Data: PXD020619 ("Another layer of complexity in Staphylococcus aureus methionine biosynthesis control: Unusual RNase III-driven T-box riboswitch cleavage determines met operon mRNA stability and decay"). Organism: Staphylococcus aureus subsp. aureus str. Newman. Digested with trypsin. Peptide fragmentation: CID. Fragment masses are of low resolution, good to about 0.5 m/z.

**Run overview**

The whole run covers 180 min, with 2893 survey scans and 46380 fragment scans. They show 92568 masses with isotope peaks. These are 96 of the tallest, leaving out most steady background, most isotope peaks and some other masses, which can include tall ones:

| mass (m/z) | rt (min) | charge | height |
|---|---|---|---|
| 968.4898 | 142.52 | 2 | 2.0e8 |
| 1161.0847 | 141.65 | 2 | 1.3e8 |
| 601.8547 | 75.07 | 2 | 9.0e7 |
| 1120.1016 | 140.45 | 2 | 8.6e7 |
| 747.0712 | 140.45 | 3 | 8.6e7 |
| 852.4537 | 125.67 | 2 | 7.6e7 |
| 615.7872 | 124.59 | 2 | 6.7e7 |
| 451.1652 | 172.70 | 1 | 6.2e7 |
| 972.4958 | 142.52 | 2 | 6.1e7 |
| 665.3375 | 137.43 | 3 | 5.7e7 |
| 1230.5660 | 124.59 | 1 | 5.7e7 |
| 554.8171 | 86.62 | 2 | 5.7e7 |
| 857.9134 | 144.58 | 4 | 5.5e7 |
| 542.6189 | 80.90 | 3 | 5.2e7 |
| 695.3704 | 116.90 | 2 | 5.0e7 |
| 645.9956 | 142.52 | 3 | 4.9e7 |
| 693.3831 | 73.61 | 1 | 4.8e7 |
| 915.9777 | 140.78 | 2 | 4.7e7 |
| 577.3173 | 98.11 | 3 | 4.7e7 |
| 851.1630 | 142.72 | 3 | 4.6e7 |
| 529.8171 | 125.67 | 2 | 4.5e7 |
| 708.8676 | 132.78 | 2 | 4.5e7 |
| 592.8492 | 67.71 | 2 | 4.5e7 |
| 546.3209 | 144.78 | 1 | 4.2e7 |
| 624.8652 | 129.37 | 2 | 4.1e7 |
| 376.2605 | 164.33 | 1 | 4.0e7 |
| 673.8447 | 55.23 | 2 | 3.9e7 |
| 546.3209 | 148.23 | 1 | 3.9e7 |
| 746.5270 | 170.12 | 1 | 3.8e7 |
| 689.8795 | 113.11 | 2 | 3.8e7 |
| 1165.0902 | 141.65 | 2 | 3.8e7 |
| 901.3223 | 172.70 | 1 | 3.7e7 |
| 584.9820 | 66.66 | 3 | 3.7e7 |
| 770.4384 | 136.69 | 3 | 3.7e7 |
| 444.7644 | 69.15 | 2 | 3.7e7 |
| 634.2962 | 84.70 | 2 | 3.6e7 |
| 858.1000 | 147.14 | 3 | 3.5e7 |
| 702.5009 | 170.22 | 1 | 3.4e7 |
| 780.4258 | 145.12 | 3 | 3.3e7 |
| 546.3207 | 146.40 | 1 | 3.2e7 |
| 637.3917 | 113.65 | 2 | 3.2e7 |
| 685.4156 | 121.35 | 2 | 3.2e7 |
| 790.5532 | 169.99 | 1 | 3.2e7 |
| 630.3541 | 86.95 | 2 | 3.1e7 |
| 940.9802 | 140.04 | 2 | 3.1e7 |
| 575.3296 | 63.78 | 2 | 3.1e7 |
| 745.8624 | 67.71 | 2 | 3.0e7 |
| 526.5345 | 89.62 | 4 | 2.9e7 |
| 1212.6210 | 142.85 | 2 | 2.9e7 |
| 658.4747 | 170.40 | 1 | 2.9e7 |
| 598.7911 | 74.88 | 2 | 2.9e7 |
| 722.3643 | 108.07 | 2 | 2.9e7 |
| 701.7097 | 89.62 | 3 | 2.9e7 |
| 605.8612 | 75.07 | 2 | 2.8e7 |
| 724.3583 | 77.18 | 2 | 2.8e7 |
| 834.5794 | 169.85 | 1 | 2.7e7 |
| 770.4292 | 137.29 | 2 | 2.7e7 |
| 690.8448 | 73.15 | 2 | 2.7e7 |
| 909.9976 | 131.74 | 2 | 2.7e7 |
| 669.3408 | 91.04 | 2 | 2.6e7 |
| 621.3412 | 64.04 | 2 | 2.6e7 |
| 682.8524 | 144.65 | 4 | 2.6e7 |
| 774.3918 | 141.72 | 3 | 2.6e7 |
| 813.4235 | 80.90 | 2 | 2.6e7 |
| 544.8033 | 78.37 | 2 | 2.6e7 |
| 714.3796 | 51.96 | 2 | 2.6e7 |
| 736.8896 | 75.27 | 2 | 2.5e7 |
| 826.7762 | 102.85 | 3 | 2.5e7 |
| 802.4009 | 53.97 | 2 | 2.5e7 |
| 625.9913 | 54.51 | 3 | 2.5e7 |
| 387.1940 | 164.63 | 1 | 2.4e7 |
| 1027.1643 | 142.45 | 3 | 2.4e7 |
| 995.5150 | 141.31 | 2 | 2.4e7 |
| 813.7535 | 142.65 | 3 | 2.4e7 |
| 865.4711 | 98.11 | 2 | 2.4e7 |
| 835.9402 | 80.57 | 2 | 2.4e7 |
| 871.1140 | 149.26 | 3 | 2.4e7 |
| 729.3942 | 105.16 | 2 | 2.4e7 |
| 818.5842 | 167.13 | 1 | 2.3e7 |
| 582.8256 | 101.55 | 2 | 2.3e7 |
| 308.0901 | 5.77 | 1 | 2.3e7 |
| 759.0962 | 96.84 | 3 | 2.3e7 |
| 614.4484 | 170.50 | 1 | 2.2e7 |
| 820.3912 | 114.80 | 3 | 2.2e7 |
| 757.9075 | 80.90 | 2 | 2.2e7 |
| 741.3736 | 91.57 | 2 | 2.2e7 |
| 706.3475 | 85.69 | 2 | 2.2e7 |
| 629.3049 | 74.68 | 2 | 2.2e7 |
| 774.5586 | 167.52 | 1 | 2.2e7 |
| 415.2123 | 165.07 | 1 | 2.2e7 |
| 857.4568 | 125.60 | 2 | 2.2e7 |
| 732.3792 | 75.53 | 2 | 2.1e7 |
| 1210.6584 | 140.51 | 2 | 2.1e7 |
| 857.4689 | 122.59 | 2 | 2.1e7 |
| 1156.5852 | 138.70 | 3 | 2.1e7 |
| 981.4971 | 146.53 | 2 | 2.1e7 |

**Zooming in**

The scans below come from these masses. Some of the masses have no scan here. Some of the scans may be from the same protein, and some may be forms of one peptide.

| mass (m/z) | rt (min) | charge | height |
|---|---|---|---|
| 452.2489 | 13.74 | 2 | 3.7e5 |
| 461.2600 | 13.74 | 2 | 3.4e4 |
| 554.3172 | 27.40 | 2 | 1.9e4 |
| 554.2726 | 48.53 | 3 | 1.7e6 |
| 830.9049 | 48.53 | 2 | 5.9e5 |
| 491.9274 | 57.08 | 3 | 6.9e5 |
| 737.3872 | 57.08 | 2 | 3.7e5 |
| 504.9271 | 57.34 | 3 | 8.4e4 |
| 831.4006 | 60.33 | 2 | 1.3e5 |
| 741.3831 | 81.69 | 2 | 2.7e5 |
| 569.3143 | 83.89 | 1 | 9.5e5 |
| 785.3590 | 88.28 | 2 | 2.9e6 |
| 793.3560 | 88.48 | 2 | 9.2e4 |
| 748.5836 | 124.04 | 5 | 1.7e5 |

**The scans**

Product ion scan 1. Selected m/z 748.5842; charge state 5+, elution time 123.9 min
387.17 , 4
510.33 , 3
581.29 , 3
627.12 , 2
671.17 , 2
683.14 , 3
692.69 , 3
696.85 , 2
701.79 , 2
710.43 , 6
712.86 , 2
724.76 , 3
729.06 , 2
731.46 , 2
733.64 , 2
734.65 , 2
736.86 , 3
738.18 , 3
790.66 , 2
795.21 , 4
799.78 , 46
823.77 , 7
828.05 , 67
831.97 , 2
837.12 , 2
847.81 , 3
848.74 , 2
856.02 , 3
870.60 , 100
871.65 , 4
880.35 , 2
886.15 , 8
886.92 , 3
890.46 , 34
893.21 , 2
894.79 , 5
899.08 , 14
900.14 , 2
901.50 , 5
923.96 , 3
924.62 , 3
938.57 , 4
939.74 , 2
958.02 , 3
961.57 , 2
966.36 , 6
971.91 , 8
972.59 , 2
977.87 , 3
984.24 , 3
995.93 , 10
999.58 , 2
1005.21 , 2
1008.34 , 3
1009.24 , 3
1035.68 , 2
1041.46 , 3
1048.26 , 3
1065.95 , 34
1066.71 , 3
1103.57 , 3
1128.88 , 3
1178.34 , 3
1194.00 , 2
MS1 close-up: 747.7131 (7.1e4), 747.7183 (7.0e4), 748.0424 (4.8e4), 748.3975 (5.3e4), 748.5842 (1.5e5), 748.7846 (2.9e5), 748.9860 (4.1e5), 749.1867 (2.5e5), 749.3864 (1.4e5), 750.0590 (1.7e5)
Annotation: 510.33 y4, 581.29 y5, 710.43 y6, 938.57 y8, 995.93 y27+++, 1065.95 y29+++, 939.74 y8 M+1
Putative IDs:
* FNGIIPISQLSTHHIDSPSEVVKEGDEVEAYVTK - 90%
From: Small ribosomal subunit protein bS1 (rpsA, Q99U14)

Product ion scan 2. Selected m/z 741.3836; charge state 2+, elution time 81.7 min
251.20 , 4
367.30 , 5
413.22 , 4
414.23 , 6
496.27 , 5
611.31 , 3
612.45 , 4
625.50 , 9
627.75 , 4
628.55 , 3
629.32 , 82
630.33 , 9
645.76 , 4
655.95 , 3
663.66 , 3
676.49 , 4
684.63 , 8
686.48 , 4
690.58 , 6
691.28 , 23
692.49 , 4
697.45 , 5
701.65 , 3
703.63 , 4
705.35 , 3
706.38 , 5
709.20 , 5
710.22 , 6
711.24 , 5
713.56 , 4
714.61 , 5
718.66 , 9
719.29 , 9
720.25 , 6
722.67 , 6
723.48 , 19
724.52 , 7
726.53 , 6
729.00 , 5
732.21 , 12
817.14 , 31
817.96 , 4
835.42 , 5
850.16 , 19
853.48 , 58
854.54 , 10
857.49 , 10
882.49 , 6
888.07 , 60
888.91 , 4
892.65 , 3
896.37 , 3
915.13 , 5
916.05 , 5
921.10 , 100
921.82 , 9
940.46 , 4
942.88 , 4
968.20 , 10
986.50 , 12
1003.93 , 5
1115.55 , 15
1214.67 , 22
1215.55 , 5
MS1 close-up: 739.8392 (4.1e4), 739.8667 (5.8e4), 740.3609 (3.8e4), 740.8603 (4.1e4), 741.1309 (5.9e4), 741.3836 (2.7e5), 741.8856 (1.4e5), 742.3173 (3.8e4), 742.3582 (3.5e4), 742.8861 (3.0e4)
Annotation: 629.32 y5, 857.49 y7, 986.50 y8, 1115.55 y9, 1214.67 y10, 367.30 b3, 496.27 b4, 625.50 b5, 853.48 b7, 611.31 y5-H2O, 251.20 b2-NH3, 835.42 b7-H2O, 732.21 precursor-H2O++, 630.33 y5 M+1, 854.54 b7 M+1, 1215.55 y10 M+1
Putative IDs:
* [+26.0157]-IKVEELDPENNR - 40%
From: Small ribosomal subunit protein bS1 (rpsA, Q99U14), if the peptide is right

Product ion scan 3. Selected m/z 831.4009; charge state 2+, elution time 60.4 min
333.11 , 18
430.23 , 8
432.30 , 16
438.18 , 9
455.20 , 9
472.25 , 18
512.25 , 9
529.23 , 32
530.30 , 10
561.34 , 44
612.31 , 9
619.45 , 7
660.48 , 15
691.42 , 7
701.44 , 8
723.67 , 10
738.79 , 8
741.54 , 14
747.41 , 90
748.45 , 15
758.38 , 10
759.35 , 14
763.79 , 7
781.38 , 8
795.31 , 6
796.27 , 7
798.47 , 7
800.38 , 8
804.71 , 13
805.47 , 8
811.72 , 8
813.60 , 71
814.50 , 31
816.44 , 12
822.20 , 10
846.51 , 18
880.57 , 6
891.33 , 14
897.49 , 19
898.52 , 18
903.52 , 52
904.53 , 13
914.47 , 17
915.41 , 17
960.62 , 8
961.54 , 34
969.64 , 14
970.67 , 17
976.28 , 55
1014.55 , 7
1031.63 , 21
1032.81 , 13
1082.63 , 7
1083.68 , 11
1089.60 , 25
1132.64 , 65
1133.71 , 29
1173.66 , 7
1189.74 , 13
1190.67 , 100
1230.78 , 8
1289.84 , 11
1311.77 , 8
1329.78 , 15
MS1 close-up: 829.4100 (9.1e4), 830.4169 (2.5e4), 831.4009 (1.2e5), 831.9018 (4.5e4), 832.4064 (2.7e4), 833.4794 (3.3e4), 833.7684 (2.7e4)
Annotation: 619.45 y5, 747.41 y6, 846.51 y7, 738.79 y13++, 430.23 b4, 529.23 b5, 816.44 b8, 472.25 y4-H2O, 1014.55 y9-H2O, 512.25 b5-NH3, 612.31 b6-H2O, 798.47 b8-H2O, 897.49 b9-H2O, 530.30 b5 M+1, 748.45 y6 M+1
Putative IDs:
* EGDKVTGEVQQ[+0.9840]VEDK - 80%
* EGDKVTGEVQ[+0.9840]QVEDK - 10%
The peaks do not settle the modification site.
From: Small ribosomal subunit protein bS1 (rpsA, Q99U14)

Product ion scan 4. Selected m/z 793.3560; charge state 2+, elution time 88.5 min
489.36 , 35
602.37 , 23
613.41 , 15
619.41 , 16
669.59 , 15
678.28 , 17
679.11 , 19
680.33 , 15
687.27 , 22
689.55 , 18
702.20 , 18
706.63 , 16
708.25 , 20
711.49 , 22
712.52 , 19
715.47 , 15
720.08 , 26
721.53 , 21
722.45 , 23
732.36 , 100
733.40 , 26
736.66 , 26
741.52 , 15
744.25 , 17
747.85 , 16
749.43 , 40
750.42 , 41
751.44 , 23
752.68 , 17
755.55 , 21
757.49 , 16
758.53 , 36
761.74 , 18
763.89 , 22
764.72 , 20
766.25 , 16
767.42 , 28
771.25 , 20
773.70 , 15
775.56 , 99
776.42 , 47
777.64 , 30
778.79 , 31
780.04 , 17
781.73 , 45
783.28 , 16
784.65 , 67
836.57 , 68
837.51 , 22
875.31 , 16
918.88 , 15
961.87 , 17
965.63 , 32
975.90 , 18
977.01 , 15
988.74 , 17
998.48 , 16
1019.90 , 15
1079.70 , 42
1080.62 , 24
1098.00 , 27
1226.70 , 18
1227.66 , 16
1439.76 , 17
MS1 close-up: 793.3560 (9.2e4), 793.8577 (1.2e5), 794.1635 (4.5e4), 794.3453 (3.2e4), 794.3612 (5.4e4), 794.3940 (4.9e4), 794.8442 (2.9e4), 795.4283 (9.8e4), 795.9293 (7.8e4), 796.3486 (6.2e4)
Annotation: 489.36 y4, 602.37 y5, 749.43 y6, 836.57 y7, 965.63 y8, 1079.70 y9, 1226.70 y10, 750.42 b6, 1439.76 b12, 784.65 precursor-H2O++, 751.44 b6 M+1, 1080.62 y9 M+1, 1227.66 y10 M+1
Putative IDs:
* TEEFNESM[+15.9949]INDIK - 99%
From: Small ribosomal subunit protein bS1 (rpsA, Q99U14)

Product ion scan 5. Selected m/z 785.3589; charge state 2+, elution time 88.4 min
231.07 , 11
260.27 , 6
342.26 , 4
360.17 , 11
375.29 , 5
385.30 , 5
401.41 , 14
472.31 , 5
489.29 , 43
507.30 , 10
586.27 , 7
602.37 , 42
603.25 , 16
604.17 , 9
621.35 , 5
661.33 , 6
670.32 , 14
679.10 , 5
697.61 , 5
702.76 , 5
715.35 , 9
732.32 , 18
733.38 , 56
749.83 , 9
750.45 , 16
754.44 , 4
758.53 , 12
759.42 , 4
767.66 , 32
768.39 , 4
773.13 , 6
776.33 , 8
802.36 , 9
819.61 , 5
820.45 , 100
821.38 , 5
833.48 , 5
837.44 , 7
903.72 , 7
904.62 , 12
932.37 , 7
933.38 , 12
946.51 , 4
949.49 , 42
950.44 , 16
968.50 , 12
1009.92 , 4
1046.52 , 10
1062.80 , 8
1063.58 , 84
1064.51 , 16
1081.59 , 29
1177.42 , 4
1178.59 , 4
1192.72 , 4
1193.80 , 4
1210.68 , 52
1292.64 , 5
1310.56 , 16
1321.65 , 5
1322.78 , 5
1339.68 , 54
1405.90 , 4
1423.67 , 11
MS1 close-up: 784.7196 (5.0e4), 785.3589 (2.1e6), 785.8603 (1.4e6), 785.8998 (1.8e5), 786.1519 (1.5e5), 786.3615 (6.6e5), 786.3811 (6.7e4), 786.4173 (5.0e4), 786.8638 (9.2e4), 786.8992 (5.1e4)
Compared with scan 4, this peptide measures about 15.99 Da lighter. The peaks in common include that scan's b6, y4 and y5. Moved by the same mass: that scan's b12 to 1423.67, y6 to 733.38, y7 to 820.45, y8 to 949.49, y9 to 1063.58.
Annotation: 260.27 y2, 375.29 y3, 489.29 y4, 602.37 y5, 733.38 y6, 820.45 y7, 949.49 y8, 1063.58 y9, 1210.68 y10, 1339.68 y11, 670.32 y11++, 231.07 b2, 360.17 b3, 507.30 b4, 621.35 b5, 750.45 b6, 837.44 b7, 968.50 b8, 1081.59 b9, 1310.56 b11, 1423.67 b12, 472.31 y4-NH3, 715.35 y6-H2O, 802.36 y7-H2O, 1046.52 y9-NH3, 1192.72 y10-H2O, 1321.65 y11-H2O, 661.33 y11-H2O++, 342.26 b3-H2O, 732.32 b6-H2O, 1177.42 b10-H2O, 1178.59 b10-NH3, 1292.64 b11-H2O, 776.33 precursor-H2O++, 821.38 y7 M+1, 1322.78 y11-H2O M+1
Putative IDs:
* TEEFNESMINDIK - 99%
From: Small ribosomal subunit protein bS1 (rpsA, Q99U14)

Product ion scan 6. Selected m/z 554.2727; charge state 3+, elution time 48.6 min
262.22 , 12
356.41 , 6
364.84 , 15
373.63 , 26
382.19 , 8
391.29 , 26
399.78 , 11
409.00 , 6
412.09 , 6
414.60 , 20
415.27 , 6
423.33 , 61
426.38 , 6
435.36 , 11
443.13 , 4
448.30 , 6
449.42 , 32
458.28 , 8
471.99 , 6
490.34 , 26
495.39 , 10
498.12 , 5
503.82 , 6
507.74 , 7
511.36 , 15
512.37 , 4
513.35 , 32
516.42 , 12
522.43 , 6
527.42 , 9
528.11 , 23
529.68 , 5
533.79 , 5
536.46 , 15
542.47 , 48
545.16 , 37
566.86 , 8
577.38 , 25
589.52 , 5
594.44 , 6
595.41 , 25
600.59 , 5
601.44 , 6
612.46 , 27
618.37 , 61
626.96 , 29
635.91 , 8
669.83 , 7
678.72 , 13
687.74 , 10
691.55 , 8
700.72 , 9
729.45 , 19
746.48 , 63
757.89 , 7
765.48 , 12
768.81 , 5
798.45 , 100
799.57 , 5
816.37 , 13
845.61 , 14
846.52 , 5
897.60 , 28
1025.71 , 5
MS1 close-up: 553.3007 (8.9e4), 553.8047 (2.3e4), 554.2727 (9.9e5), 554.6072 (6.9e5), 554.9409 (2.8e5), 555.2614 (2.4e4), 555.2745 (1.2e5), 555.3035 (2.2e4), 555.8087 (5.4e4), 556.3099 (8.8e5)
Annotation: 262.22 y2, 391.29 y3, 490.34 y4, 618.37 y5, 746.48 y6, 845.61 y7, 423.33 y7++, 516.42 y9++, 566.86 y10++, 816.37 b8, 409.00 b8++, 458.28 b9++, 522.43 b10++, 635.91 b12++, 700.72 b13++, 601.44 y5-NH3, 612.46 b6-H2O, 798.45 b8-H2O, 399.78 b8-H2O++, 449.42 b9-H2O++, 513.35 b10-H2O++, 577.38 b11-H2O++, 626.96 b12-H2O++, 691.55 b13-H2O++, 511.36 b5-H2O or y14+++, 799.57 b8-H2O M+1, 846.52 y7 M+1
Putative IDs:
* EGDKVTGEVQQVEDK - 99%
From: Small ribosomal subunit protein bS1 (rpsA, Q99U14)

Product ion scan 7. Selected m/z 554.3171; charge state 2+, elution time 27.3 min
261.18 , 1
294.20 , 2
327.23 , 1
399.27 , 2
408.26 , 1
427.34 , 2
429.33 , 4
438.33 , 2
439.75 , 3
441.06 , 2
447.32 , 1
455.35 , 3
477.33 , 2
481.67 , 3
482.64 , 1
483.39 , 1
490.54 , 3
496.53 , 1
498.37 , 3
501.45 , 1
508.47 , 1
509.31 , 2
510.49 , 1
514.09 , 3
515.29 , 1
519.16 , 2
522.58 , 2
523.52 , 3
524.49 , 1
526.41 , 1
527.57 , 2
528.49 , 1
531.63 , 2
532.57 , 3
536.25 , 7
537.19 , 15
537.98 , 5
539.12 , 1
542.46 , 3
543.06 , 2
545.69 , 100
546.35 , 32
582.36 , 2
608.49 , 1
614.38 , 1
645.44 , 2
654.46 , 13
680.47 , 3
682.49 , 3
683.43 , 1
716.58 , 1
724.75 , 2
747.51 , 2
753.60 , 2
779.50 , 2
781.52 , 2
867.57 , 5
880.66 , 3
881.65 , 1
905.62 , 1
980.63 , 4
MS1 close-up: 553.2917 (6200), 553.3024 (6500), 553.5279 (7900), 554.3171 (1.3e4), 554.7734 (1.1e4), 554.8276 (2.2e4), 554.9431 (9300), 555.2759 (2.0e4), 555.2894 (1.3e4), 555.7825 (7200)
Annotation: 682.49 y6, 880.66 y8, 490.54 y9++, 545.69 precursor-H2O++, 683.43 y6 M+1, 881.65 y8 M+1
Putative IDs:
* QVVVH[+57.0215]INGGK - 40%
* QVVVHINGGK[+57.0215] - 5%
The peaks do not settle the modification site.
From: Small ribosomal subunit protein bS1 (rpsA, Q99U14), if the peptide is right

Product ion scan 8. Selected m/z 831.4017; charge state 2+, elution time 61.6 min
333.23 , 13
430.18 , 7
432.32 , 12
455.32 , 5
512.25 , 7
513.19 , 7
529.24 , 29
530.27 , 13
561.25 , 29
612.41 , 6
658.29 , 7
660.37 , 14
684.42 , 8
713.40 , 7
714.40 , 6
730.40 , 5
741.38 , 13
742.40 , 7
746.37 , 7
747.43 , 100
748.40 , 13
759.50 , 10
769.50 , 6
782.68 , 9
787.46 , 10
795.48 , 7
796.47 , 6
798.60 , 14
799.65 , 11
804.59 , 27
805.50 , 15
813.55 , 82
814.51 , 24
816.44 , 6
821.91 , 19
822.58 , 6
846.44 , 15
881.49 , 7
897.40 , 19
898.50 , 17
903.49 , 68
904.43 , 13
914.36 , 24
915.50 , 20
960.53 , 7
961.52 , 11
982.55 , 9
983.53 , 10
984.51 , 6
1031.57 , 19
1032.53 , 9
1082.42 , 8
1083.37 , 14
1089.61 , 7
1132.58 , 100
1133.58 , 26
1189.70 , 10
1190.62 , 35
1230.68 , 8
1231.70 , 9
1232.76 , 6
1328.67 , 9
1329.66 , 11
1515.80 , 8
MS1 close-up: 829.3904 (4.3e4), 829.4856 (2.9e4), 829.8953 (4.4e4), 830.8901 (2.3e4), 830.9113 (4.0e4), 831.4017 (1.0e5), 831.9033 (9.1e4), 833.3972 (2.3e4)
Annotation: 747.43 y6, 846.44 y7, 1032.53 y9, 1133.58 y10, 430.18 b4, 529.24 b5, 816.44 b8, 915.50 b9, 730.40 y6-NH3, 512.25 b5-NH3, 612.41 b6-H2O, 897.40 b9-H2O, 822.58 precursor-H2O++, 530.27 b5 M+1, 748.40 y6 M+1
Putative IDs:
* EGDKVTGEVQQ[+0.9840]VEDK - 35%
* EGDKVTGEVQ[+0.9840]QVEDK - 20%
The peaks do not settle the modification site.
From: Small ribosomal subunit protein bS1 (rpsA, Q99U14), if the peptide is right

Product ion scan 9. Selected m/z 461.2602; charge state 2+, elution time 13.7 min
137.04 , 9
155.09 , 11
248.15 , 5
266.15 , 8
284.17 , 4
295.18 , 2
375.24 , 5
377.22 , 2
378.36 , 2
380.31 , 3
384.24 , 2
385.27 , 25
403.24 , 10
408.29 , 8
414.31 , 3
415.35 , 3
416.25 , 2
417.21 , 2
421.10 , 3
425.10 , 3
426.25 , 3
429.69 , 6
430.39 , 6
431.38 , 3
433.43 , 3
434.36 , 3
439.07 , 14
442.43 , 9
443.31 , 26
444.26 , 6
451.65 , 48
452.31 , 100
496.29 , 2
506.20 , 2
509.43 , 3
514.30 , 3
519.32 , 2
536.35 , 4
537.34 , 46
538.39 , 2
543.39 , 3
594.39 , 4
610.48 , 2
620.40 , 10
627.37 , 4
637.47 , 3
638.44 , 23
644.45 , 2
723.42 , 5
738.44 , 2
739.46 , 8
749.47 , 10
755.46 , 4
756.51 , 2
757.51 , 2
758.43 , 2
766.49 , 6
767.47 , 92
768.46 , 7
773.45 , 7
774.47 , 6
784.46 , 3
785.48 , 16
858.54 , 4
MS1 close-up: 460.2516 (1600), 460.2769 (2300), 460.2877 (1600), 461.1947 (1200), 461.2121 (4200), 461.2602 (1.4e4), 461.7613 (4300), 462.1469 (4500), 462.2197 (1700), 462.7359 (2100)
Annotation: 155.09 y1, 284.17 y2, 385.27 y3, 514.30 y4, 627.37 y5, 755.46 y6, 295.18 b2, 408.29 b3, 537.34 b4, 638.44 b5, 767.47 b6, 266.15 y2-H2O, 496.29 y4-H2O, 738.44 y6-NH3, 519.32 b4-H2O, 620.40 b5-H2O, 749.47 b6-H2O, 380.31 a3, 739.46 a6, 452.31 precursor-H2O++, 538.39 b4 M+1, 756.51 y6 M+1, 768.46 b6 M+1
Putative IDs:
* R[+10.0083]QLETEK[+8.0142] - 99%
From: Small ribosomal subunit protein bS1 (rpsA, Q99U14)

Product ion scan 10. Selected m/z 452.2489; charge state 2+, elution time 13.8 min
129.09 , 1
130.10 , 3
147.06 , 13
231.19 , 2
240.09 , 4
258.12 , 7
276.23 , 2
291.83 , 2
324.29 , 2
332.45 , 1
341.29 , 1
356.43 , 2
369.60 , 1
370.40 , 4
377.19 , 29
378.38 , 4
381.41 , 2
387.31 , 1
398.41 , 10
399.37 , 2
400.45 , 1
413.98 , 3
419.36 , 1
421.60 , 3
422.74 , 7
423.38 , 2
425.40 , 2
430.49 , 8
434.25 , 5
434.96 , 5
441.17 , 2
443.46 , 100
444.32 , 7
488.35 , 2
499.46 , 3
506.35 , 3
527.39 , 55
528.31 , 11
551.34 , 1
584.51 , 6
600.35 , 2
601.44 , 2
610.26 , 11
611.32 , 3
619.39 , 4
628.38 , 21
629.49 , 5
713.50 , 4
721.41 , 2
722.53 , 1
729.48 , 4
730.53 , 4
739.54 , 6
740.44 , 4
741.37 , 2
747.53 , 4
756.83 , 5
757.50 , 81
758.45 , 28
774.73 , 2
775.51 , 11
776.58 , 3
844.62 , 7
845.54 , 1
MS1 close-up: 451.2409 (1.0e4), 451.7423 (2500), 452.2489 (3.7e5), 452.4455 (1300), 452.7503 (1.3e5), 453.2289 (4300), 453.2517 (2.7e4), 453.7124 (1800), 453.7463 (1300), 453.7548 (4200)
Annotation: 147.06 y1, 276.23 y2, 377.19 y3, 506.35 y4, 619.39 y5, 747.53 y6, 398.41 b3, 527.39 b4, 628.38 b5, 757.50 b6, 130.10 y1-NH3, 258.12 y2-H2O, 488.35 y4-H2O, 610.26 b5-H2O, 739.54 b6-H2O, 370.40 a3, 600.35 a5, 443.46 precursor-H2O++, 378.38 y3 M+1, 399.37 b3 M+1, 528.31 b4 M+1, 629.49 b5 M+1, 758.45 b6 M+1
Putative IDs:
* RQLETEK - 99%
From: Small ribosomal subunit protein bS1 (rpsA, Q99U14)

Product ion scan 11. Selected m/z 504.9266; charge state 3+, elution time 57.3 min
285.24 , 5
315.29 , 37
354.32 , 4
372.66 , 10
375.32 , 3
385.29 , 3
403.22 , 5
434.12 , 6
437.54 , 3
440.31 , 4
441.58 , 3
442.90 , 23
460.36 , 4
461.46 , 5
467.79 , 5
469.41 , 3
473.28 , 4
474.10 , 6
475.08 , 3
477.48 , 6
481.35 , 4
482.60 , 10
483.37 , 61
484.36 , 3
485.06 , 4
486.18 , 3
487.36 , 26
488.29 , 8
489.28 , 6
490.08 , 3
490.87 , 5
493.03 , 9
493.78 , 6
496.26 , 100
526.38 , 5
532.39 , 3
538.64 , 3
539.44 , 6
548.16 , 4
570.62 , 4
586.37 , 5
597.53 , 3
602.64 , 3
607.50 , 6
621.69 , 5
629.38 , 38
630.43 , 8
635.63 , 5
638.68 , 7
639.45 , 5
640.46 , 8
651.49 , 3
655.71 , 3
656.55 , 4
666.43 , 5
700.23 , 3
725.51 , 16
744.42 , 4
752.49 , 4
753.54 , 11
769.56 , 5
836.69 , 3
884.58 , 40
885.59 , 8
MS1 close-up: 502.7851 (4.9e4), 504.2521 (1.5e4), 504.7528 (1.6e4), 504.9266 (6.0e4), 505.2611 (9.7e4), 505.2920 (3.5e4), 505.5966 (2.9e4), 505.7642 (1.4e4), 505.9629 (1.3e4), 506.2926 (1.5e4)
Annotation: 403.22 y3, 532.39 y4, 629.38 y5, 315.29 y5++, 744.42 y6, 372.66 y6++, 769.56 b6, 884.58 b7, 442.90 b7++, 482.60 b8-H2O++ or b8-NH3++, 630.43 y5 M+1, 885.59 b7 M+1
Putative IDs:
* [+57.0215]-IKVEELDPENNR - 45%
* IK[+57.0215]VEELDPENNR - 15%
* IKVE[+57.0215]ELDPENNR - 5%
The peaks do not settle the modification site.
From: Small ribosomal subunit protein bS1 (rpsA, Q99U14), if the peptide is right

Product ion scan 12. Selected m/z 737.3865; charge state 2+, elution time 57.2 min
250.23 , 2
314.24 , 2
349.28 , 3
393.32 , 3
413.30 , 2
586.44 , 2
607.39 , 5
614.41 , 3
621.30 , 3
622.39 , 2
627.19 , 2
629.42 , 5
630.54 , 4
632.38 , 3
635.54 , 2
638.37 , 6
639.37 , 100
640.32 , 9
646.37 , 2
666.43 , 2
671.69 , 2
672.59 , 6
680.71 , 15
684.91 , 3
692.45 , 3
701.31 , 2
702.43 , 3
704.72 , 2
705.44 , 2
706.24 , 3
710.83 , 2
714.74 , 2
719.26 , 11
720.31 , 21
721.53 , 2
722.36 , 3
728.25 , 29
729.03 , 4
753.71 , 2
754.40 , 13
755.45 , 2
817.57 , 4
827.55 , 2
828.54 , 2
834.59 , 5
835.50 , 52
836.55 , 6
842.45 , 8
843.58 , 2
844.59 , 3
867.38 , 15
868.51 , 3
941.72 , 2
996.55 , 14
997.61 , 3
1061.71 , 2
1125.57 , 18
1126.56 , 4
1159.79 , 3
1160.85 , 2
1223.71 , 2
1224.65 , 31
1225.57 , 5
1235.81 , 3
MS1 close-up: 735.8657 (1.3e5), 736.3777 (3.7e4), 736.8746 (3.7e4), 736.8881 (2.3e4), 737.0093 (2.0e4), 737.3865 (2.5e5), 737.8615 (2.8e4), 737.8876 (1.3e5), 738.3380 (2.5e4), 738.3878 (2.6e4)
Annotation: 413.30 y3, 639.37 y5, 754.40 y6, 867.38 y7, 996.55 y8, 1125.57 y9, 1224.65 y10, 680.71 y11++, 250.23 b2, 349.28 b3, 607.39 b5, 720.31 b6, 835.50 b7, 1061.71 b9, 621.30 y5-H2O, 702.43 b6-H2O, 817.57 b7-H2O, 692.45 a6, 728.25 precursor-H2O++, 640.32 y5 M+1, 755.45 y6 M+1, 836.55 b7 M+1, 868.51 y7 M+1, 997.61 y8 M+1, 1126.56 y9 M+1, 1225.57 y10 M+1
Putative IDs:
* IK[+8.0142]VEELDPENNR[+10.0083] - 99%
From: Small ribosomal subunit protein bS1 (rpsA, Q99U14)

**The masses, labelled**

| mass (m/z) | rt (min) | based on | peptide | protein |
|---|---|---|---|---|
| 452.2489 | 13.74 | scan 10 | RQLETEK | rpsA |
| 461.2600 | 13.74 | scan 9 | R[+10.0083]QLETEK[+8.0142] | rpsA |
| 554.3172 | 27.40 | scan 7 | QVVVH[+57.0215]INGGK (only a guess) | rpsA, if the peptide is right |
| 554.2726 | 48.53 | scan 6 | EGDKVTGEVQQVEDK | rpsA |
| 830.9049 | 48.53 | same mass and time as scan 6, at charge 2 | EGDKVTGEVQQVEDK | rpsA |
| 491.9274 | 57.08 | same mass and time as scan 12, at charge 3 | IK[+8.0142]VEELDPENNR[+10.0083] | rpsA |
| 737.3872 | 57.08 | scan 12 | IK[+8.0142]VEELDPENNR[+10.0083] | rpsA |
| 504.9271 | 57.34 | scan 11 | [+57.0215]-IKVEELDPENNR (only a guess) | rpsA, if the peptide is right |
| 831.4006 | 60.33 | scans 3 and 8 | EGDKVTGEVQQ[+0.9840]VEDK (site uncertain) | rpsA |
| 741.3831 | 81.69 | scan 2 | [+26.0157]-IKVEELDPENNR (only a guess) | rpsA, if the peptide is right |
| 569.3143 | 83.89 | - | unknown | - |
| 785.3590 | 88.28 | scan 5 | TEEFNESMINDIK | rpsA |
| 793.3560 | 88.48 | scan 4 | TEEFNESM[+15.9949]INDIK | rpsA |
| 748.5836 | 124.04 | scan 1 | FNGIIPISQLSTHHIDSPSEVVKEGDEVEAYVTK | rpsA |

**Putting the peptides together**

- Scans 1, 3, 4, 5, 6, 9, 10 and 12: 5 peptides of Small ribosomal subunit protein bS1 (rpsA, Q99U14). These scans cover residues 2-29, 40-73, 90-96 and 156-167 of its 391 residues. Scans 2, 7, 8 and 11 may belong here too.